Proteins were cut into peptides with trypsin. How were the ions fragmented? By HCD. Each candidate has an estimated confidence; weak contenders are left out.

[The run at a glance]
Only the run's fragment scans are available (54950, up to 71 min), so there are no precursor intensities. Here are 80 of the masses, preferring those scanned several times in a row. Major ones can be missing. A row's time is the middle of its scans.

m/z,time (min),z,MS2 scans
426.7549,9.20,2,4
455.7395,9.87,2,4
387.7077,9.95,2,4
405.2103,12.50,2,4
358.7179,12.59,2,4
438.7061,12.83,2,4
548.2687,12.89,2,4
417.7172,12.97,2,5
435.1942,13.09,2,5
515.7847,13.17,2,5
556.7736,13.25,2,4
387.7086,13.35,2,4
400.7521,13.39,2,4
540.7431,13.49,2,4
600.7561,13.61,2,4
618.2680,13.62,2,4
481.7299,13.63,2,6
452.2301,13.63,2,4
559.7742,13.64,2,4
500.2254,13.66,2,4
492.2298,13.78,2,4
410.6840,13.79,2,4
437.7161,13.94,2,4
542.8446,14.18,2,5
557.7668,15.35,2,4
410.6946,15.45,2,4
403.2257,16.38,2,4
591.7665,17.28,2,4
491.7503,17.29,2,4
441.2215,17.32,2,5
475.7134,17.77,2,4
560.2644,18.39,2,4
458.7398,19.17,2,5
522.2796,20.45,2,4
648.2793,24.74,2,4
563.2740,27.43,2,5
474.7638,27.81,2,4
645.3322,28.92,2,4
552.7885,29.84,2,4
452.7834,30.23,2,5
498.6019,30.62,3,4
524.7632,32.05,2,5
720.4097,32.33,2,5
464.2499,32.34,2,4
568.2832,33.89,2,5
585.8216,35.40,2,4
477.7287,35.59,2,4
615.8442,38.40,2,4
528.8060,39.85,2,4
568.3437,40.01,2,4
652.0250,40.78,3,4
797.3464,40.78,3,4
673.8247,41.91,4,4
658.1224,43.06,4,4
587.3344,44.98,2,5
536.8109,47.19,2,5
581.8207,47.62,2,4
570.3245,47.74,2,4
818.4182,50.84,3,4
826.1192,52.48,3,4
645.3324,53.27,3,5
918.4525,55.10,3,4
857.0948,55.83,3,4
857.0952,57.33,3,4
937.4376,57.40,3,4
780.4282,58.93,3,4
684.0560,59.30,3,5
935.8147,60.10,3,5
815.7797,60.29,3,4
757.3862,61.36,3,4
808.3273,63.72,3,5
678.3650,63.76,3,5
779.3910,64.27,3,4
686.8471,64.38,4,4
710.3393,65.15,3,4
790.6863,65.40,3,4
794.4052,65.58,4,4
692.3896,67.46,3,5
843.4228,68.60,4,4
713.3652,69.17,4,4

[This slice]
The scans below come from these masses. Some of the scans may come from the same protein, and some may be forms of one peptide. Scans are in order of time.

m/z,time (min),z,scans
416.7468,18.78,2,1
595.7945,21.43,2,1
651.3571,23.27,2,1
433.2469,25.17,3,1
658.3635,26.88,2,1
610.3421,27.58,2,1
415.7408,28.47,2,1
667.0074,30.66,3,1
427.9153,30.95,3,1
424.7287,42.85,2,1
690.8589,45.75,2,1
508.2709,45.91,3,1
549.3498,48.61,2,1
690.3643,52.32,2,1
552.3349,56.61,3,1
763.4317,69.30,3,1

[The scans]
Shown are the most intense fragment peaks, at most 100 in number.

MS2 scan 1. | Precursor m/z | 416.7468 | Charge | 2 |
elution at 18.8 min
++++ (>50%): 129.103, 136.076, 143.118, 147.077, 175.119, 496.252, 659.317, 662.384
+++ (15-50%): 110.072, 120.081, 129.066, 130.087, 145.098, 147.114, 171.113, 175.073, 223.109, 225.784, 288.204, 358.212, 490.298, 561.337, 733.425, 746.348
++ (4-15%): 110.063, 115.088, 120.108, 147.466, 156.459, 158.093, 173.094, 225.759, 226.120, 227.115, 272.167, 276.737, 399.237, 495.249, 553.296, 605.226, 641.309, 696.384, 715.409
Interpreted peaks: 175.119 y1 +R, 288.204 y2 +L, 490.298 y4 +TT, 561.337 y5 +A, 662.384 y6 +T, 733.425 y7 +A, 171.113 b2 +VA, 158.093 y1-17, 272.167 y5-18(2+), 715.409 y7-18, 358.212 y7-18(2+), 143.118 a2
Peptide matches: {"VATATTLR": 0.99}

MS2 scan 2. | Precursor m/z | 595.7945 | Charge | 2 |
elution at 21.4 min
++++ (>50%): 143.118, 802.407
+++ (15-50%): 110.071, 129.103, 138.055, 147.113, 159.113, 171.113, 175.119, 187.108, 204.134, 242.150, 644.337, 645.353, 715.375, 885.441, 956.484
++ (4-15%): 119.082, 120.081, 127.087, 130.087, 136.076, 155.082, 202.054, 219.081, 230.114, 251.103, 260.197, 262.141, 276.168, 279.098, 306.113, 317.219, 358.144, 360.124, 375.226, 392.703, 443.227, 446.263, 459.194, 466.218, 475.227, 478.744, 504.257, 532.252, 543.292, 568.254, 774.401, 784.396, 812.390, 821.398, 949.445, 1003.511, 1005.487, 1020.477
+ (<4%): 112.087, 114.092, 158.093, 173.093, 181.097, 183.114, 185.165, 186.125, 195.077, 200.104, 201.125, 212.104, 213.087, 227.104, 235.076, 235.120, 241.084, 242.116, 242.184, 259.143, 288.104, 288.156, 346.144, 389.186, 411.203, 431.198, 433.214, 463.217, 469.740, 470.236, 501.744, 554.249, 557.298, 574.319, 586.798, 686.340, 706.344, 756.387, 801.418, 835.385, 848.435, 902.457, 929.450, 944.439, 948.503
Interpreted peaks: 175.119 y1 +R, 276.168 y2 +T, 543.292 y5 +D(-h2o)GL, 644.337 y6 +T, 715.375 y7 +A, 802.407 y8 +S, 949.445 y9 +M(ox), 475.227 y9(2+), 1020.477 y10 +A, 171.113 b2 +AV, 242.150 b3 +A, 389.186 b4 +M(ox), 158.093 y1-17, 259.143 y2-17, 784.396 y8-18, 392.703 y8-18(2+), 885.441 y9-64, 443.227 y9-64(2+), 466.218 y9-18(2+), 956.484 y10-64, 143.118 a2, 288.104 int AM(ox)S-18, 306.113 int AM(ox)S, 112.087 Imm-R-17
Peptide matches: {"AVAM(ox)SATD(-h2o)GLTR": 0.80, "none of these": 0.20}

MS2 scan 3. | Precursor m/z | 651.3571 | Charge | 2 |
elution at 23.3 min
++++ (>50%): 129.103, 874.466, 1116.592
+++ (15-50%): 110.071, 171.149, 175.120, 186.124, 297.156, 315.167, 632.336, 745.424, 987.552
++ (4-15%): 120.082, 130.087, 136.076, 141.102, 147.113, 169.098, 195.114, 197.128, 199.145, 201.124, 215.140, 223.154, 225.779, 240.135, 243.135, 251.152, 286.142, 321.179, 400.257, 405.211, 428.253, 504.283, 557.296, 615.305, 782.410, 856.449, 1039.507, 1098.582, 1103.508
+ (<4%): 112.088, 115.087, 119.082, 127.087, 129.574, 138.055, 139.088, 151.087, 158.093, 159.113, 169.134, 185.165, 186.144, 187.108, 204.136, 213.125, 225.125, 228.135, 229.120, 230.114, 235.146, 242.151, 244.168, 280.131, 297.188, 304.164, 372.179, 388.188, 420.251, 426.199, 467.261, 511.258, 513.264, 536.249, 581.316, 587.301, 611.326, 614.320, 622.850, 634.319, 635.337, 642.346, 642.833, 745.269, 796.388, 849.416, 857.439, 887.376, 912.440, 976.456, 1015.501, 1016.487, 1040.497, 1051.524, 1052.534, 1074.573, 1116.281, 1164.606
Interpreted peaks: 175.120 y1 +R, 304.164 y2 +E, 405.211 y3 +T, 504.283 y4 +V, 632.336 y5 +Q, 745.424 y6 +L, 874.466 y7 +E, 987.552 y8 +I, 1116.592 y9 +E, 622.850 y10(2+) +K, 186.124 b2 +GK, 315.167 b3 +E, 428.253 b4 +I, 557.296 b5 +E, 158.093 y1-17, 388.188 y3-17, 614.320 y5-18, 615.305 y5-17, 856.449 y7-18, 857.439 y7-17, 1098.582 y9-18, 169.098 b2-17, 297.156 b3-18, 400.257 a4, 642.346 p-18(2+), 201.124 int VT, 215.140 int EI-28, 225.125 int EI-18, 228.135 int QV, 242.151 int LQ, 243.135 int EI, 372.179 int EIE, 112.088 Imm-R-17
Peptide matches: {"GKEIELQVTER": 0.99}

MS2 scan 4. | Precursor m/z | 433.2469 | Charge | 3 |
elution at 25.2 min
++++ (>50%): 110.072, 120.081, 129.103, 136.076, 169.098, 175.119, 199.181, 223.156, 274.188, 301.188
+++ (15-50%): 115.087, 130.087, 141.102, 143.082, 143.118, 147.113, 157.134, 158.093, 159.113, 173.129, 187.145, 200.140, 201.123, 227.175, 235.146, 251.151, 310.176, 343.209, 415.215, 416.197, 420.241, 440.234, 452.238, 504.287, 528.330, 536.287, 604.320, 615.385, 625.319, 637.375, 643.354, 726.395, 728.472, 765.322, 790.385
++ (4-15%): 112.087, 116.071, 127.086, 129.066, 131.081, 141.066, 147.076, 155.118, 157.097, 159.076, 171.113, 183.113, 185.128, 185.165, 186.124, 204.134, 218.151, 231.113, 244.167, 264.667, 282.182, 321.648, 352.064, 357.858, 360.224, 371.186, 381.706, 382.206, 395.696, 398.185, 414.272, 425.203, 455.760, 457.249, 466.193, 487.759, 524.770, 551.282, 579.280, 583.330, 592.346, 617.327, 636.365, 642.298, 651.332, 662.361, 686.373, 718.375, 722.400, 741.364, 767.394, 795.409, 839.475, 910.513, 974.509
Interpreted peaks: 175.119 y1 +R, 343.209 y3 +PA, 528.330 y5 +GK, 264.667 y5(2+), 643.354 y6 +D, 790.385 y7 +M(ox), 395.696 y7(2+), 452.238 y8(2+) +L, 974.509 y9 +A, 487.759 y9(2+), 536.287 y10(2+) +P, 357.858 y10(3+), 227.175 b2 +IL, 158.093 y1-17, 726.395 y7-64, 839.475 y8-64, 420.241 y8-64(2+), 910.513 y9-64, 455.760 y9-64(2+), 504.287 y10-64(2+), 637.375 b6-18, 199.181 a2, 112.087 Imm-R-17
Peptide matches: {"ILPALM(ox)DGKPAR": 0.99}

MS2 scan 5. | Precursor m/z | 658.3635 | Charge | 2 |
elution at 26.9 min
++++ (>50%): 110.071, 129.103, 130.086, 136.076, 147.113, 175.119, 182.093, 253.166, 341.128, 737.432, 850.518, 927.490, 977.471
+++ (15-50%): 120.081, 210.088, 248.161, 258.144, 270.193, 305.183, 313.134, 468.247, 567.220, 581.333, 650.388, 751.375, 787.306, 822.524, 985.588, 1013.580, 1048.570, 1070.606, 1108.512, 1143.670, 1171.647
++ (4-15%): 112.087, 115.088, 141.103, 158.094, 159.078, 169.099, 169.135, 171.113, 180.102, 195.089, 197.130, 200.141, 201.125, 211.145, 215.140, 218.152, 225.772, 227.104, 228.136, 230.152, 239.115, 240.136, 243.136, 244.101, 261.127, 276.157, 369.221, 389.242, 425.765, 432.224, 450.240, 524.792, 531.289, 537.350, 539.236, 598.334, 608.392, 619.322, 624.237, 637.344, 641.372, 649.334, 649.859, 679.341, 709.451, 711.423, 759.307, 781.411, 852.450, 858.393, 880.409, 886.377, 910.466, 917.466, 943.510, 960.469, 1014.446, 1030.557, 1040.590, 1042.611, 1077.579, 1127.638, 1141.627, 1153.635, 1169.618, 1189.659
Interpreted peaks: 147.113 y1 +K, 276.157 y2 +E, 389.242 y3 +I, 270.193 b2 +RL, 598.334 b5 +AQE, 711.423 b6 +I, 927.490 b8 +TD, 1040.590 b9 +I, 1169.618 b10 +E, 129.103 y1-18, 130.086 y1-17, 258.144 y2-18, 1141.627 y10-18, 253.166 b2-17, 910.466 b8-17, 649.859 p-17(2+), 112.087 Imm-R-17
Peptide matches: {"RLAQEITDIEK": 0.85, "none of these": 0.15}

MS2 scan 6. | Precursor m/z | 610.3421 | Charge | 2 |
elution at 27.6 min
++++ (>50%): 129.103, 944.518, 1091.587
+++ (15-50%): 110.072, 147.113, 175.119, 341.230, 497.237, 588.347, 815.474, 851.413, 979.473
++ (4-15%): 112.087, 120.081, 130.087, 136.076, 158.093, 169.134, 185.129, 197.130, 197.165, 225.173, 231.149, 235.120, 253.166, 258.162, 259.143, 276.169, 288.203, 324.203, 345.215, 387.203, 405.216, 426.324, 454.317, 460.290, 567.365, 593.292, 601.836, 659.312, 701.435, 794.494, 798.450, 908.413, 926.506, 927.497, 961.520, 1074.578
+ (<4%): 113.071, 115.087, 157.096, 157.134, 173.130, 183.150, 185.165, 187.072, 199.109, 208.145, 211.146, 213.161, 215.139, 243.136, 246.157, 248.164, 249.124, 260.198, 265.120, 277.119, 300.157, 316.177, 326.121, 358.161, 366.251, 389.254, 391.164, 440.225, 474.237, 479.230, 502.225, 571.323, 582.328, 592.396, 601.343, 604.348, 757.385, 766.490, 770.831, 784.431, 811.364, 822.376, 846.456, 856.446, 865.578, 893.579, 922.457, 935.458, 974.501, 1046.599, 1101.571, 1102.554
Interpreted peaks: 175.119 y1 +R, 389.254 y3 +LT, 460.290 y4 +A, 588.347 y5 +Q, 701.435 y6 +L, 815.474 y7 +N, 1091.587 y9 +FE, 276.169 b2 +KF, 405.216 b3 +E, 944.518 b8, 158.093 y1-17, 571.323 y5-17, 798.450 y7-17, 1074.578 y9-17, 258.162 b2-18, 259.143 b2-17, 387.203 b3-18, 502.225 b4-17, 926.506 b8-18, 927.497 b8-17, 601.343 p-18(2+), 601.836 p-17(2+), 391.164 int FEN, 112.087 Imm-R-17, 120.081 Imm-F
Peptide matches: {"KFENLQALTR": 0.99}

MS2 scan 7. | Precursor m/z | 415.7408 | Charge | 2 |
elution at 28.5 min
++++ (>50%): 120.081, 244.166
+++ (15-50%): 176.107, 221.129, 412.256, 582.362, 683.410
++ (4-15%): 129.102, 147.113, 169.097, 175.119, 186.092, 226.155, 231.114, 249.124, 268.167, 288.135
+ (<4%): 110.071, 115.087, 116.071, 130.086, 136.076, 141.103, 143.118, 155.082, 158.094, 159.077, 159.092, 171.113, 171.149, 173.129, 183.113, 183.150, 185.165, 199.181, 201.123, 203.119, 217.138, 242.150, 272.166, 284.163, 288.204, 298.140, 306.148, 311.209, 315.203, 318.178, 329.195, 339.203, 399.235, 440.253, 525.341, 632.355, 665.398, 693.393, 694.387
Interpreted peaks: 147.113 y1 +K, 244.166 y2 +P, 315.203 y3 +A, 412.256 y4 +P, 525.341 y5 +L, 582.362 y6 +G, 683.410 y7 +T, 249.124 b2 +FT, 306.148 b3 +G, 129.102 y1-18, 130.086 y1-17, 226.155 y2-18, 665.398 y7-18, 231.114 b2-18, 288.135 b3-18, 221.129 a2, 141.103 int PA-28, 143.118 int GL-28, 159.077 int TG, 169.097 int PA, 171.113 int GL, 268.167 int GLP, 339.203 int GLPA, 120.081 Imm-F
Peptide matches: {"FTGLPAPK": 0.99}

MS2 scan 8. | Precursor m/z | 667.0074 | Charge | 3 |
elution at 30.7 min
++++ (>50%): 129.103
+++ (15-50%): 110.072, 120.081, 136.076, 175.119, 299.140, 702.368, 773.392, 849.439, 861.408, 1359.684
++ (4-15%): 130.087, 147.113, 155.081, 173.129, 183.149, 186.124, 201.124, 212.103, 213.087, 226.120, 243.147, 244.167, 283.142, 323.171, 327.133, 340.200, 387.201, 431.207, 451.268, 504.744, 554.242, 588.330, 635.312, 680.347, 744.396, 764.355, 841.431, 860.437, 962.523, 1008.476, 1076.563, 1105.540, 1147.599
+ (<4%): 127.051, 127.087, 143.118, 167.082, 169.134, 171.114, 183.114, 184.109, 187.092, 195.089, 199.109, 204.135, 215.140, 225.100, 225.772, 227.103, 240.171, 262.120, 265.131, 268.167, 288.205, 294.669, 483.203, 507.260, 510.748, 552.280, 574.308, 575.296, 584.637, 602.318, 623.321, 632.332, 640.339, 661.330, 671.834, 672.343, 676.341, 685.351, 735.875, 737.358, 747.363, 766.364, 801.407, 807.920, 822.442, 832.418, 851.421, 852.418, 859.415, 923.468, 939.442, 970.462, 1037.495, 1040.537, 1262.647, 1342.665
Interpreted peaks: 175.119 y1 +R, 288.205 y2 +L, 451.268 y3 +Y, 588.330 y4 +H, 294.669 y4(2+), 702.368 y5 +N, 849.439 y6 +F, 962.523 y7 +L, 1076.563 y8 +N, 1147.599 y9 +A, 574.308 y9(2+), 1262.647 y10 +D, 1359.684 y11 +P, 680.347 y11(2+), 744.396 y12(2+) +K, 801.407 y13(2+) +N, 640.339 b6, 852.418 b8 +PD, 923.468 b9 +A, 1037.495 b10 +N, 685.351 y5-17, 832.418 y6-17, 1342.665 y11-17, 671.834 y11-17(2+), 735.875 y12-17(2+), 841.431 y14-17(2+), 283.142 b3-18, 623.321 b6-17, 510.748 b10-17(2+), 766.364 b14-17(2+), 661.330 p-17(3+), 340.200 int KPN, 552.280 int PNKPD, 110.072 Imm-H, 120.081 Imm-F, 136.076 Imm-Y
Peptide matches: {"N(deam)GKPNKPDANLFNHYLR": 0.90}

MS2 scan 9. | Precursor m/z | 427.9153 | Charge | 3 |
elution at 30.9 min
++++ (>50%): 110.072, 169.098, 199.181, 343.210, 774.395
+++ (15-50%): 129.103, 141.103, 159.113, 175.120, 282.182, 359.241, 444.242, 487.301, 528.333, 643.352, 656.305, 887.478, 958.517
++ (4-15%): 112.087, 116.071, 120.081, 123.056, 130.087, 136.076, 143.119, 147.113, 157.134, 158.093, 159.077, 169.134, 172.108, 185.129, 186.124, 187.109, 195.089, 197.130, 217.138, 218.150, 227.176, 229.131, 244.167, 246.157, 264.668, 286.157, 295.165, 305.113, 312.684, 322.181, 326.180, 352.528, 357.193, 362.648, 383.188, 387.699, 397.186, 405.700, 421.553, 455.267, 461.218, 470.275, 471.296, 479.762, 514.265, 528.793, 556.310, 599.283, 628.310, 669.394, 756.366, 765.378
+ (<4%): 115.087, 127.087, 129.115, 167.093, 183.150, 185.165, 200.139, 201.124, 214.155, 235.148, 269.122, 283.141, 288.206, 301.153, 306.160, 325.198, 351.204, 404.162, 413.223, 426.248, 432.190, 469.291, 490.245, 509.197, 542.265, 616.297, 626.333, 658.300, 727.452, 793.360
Against scan 4, this peptide measures about 15.99 Da lighter. The peaks in common include scan 4's b2, y1, y3, y5, y5(2+) and y6. Shifted by that mass, divided by the ion's charge: that scan's y7 to 774.395, y7(2+) to 387.699, y8(2+) to 444.242, y9 to 958.517, y9(2+) to 479.762.
Interpreted peaks: 175.120 y1 +R, 246.157 y2 +A, 343.210 y3 +P, 172.108 y3(2+), 528.333 y5 +GK, 264.668 y5(2+), 643.352 y6 +D, 322.181 y6(2+), 774.395 y7 +M, 387.699 y7(2+), 887.478 y8 +L, 444.242 y8(2+), 958.517 y9 +A, 479.762 y9(2+), 352.528 y10(3+) +P, 227.176 b2 +IL, 470.275 b9(2+), 158.093 y1-17, 229.131 y2-17, 325.198 y3-18, 326.180 y3-17, 626.333 y6-17, 199.181 a2, 282.182 int LPA, 301.153 int DGK, 413.223 int PALM, 432.190 int MDGK, 112.087 Imm-R-17, 129.115 Imm-R
Peptide matches: {"ILPALMDGKPAR": 0.99}

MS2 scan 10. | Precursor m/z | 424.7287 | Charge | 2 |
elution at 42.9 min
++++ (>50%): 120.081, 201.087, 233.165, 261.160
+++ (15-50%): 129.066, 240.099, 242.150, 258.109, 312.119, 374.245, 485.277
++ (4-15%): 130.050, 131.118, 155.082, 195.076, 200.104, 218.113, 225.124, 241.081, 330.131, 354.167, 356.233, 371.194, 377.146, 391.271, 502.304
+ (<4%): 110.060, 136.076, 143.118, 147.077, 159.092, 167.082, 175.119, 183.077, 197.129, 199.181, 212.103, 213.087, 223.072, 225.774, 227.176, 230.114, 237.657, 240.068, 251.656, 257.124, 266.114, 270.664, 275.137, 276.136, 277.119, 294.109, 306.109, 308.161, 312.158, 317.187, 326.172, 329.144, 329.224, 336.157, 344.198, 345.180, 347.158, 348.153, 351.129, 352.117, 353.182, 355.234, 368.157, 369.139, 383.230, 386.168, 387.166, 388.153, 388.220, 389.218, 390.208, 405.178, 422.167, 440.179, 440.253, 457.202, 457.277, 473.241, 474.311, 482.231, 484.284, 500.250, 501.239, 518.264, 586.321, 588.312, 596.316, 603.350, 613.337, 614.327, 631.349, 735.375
Interpreted peaks: 218.113 y2 +QA, 347.158 y3 +E, 261.160 b2 +FI, 374.245 b3 +L, 502.304 b4 +Q, 631.349 b5 +E, 200.104 y2-18, 201.087 y2-17, 329.144 y3-18, 330.131 y3-17, 457.202 y4-18, 356.233 b3-18, 485.277 b4-17, 613.337 b5-18, 233.165 a2, 474.311 a4, 603.350 a5, 199.181 int IL-28, 227.176 int IL, 230.114 int QE-28, 240.099 int QE-18, 242.150 int LQ, 258.109 int QE, 353.182 int LQE-18, 355.234 int ILQ, 368.157 int QEQ-18, 371.194 int LQE, 386.168 int QEQ, 120.081 Imm-F
Peptide matches: {"FILQEQA": 0.65, "none of these": 0.35}

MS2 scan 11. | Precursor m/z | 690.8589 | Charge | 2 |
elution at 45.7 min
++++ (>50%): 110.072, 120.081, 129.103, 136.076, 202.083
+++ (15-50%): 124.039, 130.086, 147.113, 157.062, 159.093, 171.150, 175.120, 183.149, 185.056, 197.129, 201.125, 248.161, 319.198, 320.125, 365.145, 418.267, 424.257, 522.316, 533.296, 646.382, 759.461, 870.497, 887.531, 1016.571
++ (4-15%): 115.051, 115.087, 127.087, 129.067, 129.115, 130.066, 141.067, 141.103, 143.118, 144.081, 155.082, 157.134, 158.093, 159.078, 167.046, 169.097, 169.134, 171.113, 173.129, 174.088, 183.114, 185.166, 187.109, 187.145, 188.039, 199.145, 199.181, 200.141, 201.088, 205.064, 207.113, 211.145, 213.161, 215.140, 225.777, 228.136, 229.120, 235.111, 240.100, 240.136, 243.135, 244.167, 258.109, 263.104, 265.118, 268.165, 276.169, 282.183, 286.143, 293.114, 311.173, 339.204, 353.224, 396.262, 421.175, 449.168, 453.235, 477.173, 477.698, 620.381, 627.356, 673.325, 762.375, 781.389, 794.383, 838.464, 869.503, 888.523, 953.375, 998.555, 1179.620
Interpreted peaks: 147.113 y1 +K, 248.161 y2 +T, 319.198 y3 +A, 418.267 y4 +V, 533.296 y5 +D, 646.382 y6 +L, 759.461 y7 +L, 887.531 y8 +Q, 1016.571 y9 +E, 1179.620 y10 +Y, 202.083 b2 +SN, 365.145 b3 +Y, 129.103 y1-18, 130.086 y1-17, 869.503 y8-18, 870.497 y8-17, 998.555 y9-18, 185.056 b2-17, 174.088 a2, 421.175 int YEQ, 136.076 Imm-Y
Peptide matches: {"SNYEQLLDVATK": 0.90}

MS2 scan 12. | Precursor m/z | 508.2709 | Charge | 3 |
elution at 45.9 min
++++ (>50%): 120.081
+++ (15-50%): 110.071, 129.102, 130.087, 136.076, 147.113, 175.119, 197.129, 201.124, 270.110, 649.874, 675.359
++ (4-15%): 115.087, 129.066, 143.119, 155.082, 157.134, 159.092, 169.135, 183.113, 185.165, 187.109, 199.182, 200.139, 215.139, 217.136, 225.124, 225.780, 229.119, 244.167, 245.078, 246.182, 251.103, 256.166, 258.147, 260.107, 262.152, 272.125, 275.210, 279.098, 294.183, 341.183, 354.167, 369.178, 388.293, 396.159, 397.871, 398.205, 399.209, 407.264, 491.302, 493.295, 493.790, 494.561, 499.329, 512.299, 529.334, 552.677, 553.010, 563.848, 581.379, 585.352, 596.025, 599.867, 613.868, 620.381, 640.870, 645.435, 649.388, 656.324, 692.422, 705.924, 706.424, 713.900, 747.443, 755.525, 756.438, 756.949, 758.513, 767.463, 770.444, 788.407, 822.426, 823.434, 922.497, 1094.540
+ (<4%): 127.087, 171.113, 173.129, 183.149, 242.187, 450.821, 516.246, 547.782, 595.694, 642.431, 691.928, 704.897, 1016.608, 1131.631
Interpreted peaks: 147.113 y1 +K, 275.210 y2 +K, 388.293 y3 +L, 645.435 y6 +SAV, 758.513 y7 +I, 1016.608 y9 +EE, 1131.631 y10 +D, 229.119 b2 +LD, 129.102 y1-18, 130.087 y1-17, 201.124 a2, 136.076 Imm-Y
Peptide matches: {"LDYDEEISAVLKK": 0.99}

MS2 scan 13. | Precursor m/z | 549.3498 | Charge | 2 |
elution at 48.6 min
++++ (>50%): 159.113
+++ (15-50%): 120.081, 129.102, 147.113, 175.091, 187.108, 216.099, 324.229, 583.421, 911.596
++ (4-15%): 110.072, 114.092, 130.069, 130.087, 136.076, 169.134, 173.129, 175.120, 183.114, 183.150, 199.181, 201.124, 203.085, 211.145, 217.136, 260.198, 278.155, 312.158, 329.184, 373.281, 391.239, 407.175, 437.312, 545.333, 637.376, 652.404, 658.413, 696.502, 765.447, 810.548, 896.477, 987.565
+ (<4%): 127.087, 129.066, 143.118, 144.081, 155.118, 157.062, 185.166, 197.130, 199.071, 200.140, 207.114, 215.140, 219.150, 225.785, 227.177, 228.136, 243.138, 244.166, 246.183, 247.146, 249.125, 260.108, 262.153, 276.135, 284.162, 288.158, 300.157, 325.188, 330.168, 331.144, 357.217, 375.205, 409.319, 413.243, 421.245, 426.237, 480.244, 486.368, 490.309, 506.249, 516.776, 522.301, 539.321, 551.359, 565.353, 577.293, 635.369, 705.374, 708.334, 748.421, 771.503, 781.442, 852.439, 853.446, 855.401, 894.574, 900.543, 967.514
Interpreted peaks: 147.113 y1 +K, 260.198 y2 +I, 373.281 y3 +L, 486.368 y4 +I, 583.421 y5 +P, 696.502 y6 +L, 810.548 y7 +N, 911.596 y8 +T, 187.108 b2 +SV, 288.158 b3 +T, 129.102 y1-18, 130.087 y1-17, 894.574 y8-17, 159.113 a2, 324.229 int LPI, 325.188 int NLP, 329.184 int TNL, 426.237 int TNLP, 437.312 int LPIL
Peptide matches: {"SVTNLPILIK": 0.99}
Looks chimeric with: MAMQFVIMK (2+), giving 203.085 b2, 278.155 y2, 391.239 y3, 490.309 y4, 637.376 y5, 896.477 y7, 967.514 y8

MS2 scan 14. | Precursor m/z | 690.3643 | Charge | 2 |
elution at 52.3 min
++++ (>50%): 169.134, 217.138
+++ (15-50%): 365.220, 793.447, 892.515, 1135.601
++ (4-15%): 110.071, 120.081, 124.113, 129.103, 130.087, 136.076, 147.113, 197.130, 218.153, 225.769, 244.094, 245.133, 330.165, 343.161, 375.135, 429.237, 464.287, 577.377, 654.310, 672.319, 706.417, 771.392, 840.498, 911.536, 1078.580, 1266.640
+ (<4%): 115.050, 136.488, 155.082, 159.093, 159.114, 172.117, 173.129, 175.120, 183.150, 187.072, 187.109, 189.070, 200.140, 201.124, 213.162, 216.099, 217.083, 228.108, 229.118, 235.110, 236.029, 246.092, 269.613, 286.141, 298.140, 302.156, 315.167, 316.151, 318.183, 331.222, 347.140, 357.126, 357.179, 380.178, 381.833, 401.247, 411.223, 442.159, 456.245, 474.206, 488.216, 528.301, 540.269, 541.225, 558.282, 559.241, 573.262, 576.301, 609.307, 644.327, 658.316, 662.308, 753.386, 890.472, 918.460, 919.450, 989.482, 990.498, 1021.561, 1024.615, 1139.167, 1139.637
Interpreted peaks: 147.113 y1 +K, 218.153 y2 +A, 365.220 y3 +F, 464.287 y4 +V, 577.377 y5 +L, 706.417 y6 +E, 793.447 y7 +S, 892.515 y8 +V, 1021.561 y9 +E, 1078.580 y10 +G, 1135.601 y11 +G, 1266.640 y12 +M, 245.133 b2 +LM, 302.156 b3 +G, 488.216 b5 +GE, 129.103 y1-18, 130.087 y1-17, 200.140 y2-18, 201.124 y2-17, 217.138 a2, 115.050 int GG, 159.114 int VS-28, 187.072 int GE, 187.109 int VS, 189.070 int MG, 213.162 int LV, 217.083 int SE, 229.118 int EV, 244.094 int GGE, 246.092 int MGG, 286.141 int GEV, 298.140 int EVS-18, 316.151 int EVS, 318.183 int VFA, 330.165 int SEL, 343.161 int GGEV, 375.135 int MGGE, 429.237 int VSEL, 120.081 Imm-F
Peptide matches: {"LMGGEVSELVFAK": 0.99}

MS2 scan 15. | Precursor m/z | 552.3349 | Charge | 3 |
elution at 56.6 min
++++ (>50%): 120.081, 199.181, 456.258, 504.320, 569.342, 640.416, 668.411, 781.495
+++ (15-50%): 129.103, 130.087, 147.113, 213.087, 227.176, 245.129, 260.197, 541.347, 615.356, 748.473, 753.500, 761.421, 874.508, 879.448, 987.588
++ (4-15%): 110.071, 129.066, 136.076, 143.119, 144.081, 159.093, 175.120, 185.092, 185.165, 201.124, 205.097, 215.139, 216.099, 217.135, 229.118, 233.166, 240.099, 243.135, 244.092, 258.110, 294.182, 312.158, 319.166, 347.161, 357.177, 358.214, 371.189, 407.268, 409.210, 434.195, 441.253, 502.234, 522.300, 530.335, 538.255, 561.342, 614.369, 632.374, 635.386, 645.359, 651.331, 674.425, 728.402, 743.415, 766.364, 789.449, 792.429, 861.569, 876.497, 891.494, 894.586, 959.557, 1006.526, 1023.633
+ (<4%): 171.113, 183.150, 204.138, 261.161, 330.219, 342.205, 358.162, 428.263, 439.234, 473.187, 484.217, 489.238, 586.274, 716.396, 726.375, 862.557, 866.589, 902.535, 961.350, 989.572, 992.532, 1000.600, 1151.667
Interpreted peaks: 147.113 y1 +K, 260.197 y2 +I, 407.268 y3 +F, 204.138 y3(2+), 504.320 y4 +P, 632.374 y5 +Q, 761.421 y6 +E, 874.508 y7 +L, 987.588 y8 +L, 456.258 b4, 569.342 b5 +L, 668.411 b6 +V, 781.495 b7 +L, 894.586 b8 +L, 1023.633 b9 +E, 129.103 y1-18, 130.087 y1-17, 615.356 y5-17, 743.415 y6-18, 439.234 b4-17, 428.263 a4, 541.347 a5, 640.416 a6, 753.500 a7, 866.589 a8, 143.119 int LG-28, 171.113 int LG, 199.181 int LL-28, 215.139 int EL-28, 217.135 int PF-28, 227.176 int LL, 233.166 int FI-28, 240.099 int EQ-18, 243.135 int EL, 245.129 int PF, 258.110 int EQ, 261.161 int FI, 342.205 int ELV, 358.214 int PFI, 502.234 int EQPF, 120.081 Imm-F
Peptide matches: {"RLGELVLLEQPFIK": 0.99}

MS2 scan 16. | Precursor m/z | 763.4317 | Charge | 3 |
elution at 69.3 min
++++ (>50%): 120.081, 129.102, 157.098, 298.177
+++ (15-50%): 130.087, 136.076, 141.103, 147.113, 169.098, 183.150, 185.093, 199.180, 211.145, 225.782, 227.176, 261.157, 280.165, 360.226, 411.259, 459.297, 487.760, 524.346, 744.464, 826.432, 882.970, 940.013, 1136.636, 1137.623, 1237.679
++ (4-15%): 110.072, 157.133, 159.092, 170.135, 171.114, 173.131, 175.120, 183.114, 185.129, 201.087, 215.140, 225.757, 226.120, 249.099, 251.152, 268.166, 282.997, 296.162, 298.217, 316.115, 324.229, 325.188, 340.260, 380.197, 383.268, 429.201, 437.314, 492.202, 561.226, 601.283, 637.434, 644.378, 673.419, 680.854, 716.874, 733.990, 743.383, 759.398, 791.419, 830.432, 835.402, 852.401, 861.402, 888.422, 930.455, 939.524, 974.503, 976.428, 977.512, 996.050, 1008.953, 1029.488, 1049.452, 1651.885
Interpreted peaks: 147.113 y1 +K, 261.157 y2 +N, 360.226 y3 +V, 459.297 y4 +V, 673.419 y6 +TL, 744.464 y7 +A, 1136.636 y11, 1237.679 y12 +T, 826.432 y16(2+), 882.970 y17(2+) +I, 939.524 y18(2+) +I, 996.050 y19(2+) +L, 185.093 b2 +SP, 298.177 b3 +L, 411.259 b4 +L, 524.346 b5 +I, 637.434 b6 +I, 129.102 y1-18, 130.087 y1-17, 280.165 b3-18, 157.098 a2, 383.268 a4, 316.115 int AED, 324.229 int PLL, 340.260 int LLI, 429.201 int IAED, 437.314 int PLLI
Peptide matches: {"SPLLIIAEDVTGEALATLVVNK and a sodium ion in place of a proton (+21.982 Da), position not fixed by the fragments": 0.90}

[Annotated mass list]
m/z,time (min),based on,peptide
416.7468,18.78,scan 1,VATATTLR
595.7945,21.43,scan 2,AVAM(ox)SATD(-h2o)GLTR (uncertain)
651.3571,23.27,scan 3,GKEIELQVTER
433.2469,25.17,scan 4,ILPALM(ox)DGKPAR
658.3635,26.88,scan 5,RLAQEITDIEK
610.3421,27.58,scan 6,KFENLQALTR
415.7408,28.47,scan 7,FTGLPAPK
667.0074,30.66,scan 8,N(deam)GKPNKPDANLFNHYLR
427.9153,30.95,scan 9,ILPALMDGKPAR
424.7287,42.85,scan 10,FILQEQA (uncertain)
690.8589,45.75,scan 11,SNYEQLLDVATK
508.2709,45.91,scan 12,LDYDEEISAVLKK
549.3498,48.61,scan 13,SVTNLPILIK
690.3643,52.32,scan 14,LMGGEVSELVFAK
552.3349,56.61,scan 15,RLGELVLLEQPFIK
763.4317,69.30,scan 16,"SPLLIIAEDVTGEALATLVVNK and a sodium ion in place of a proton (+21.982 Da), position not fixed by the fragments"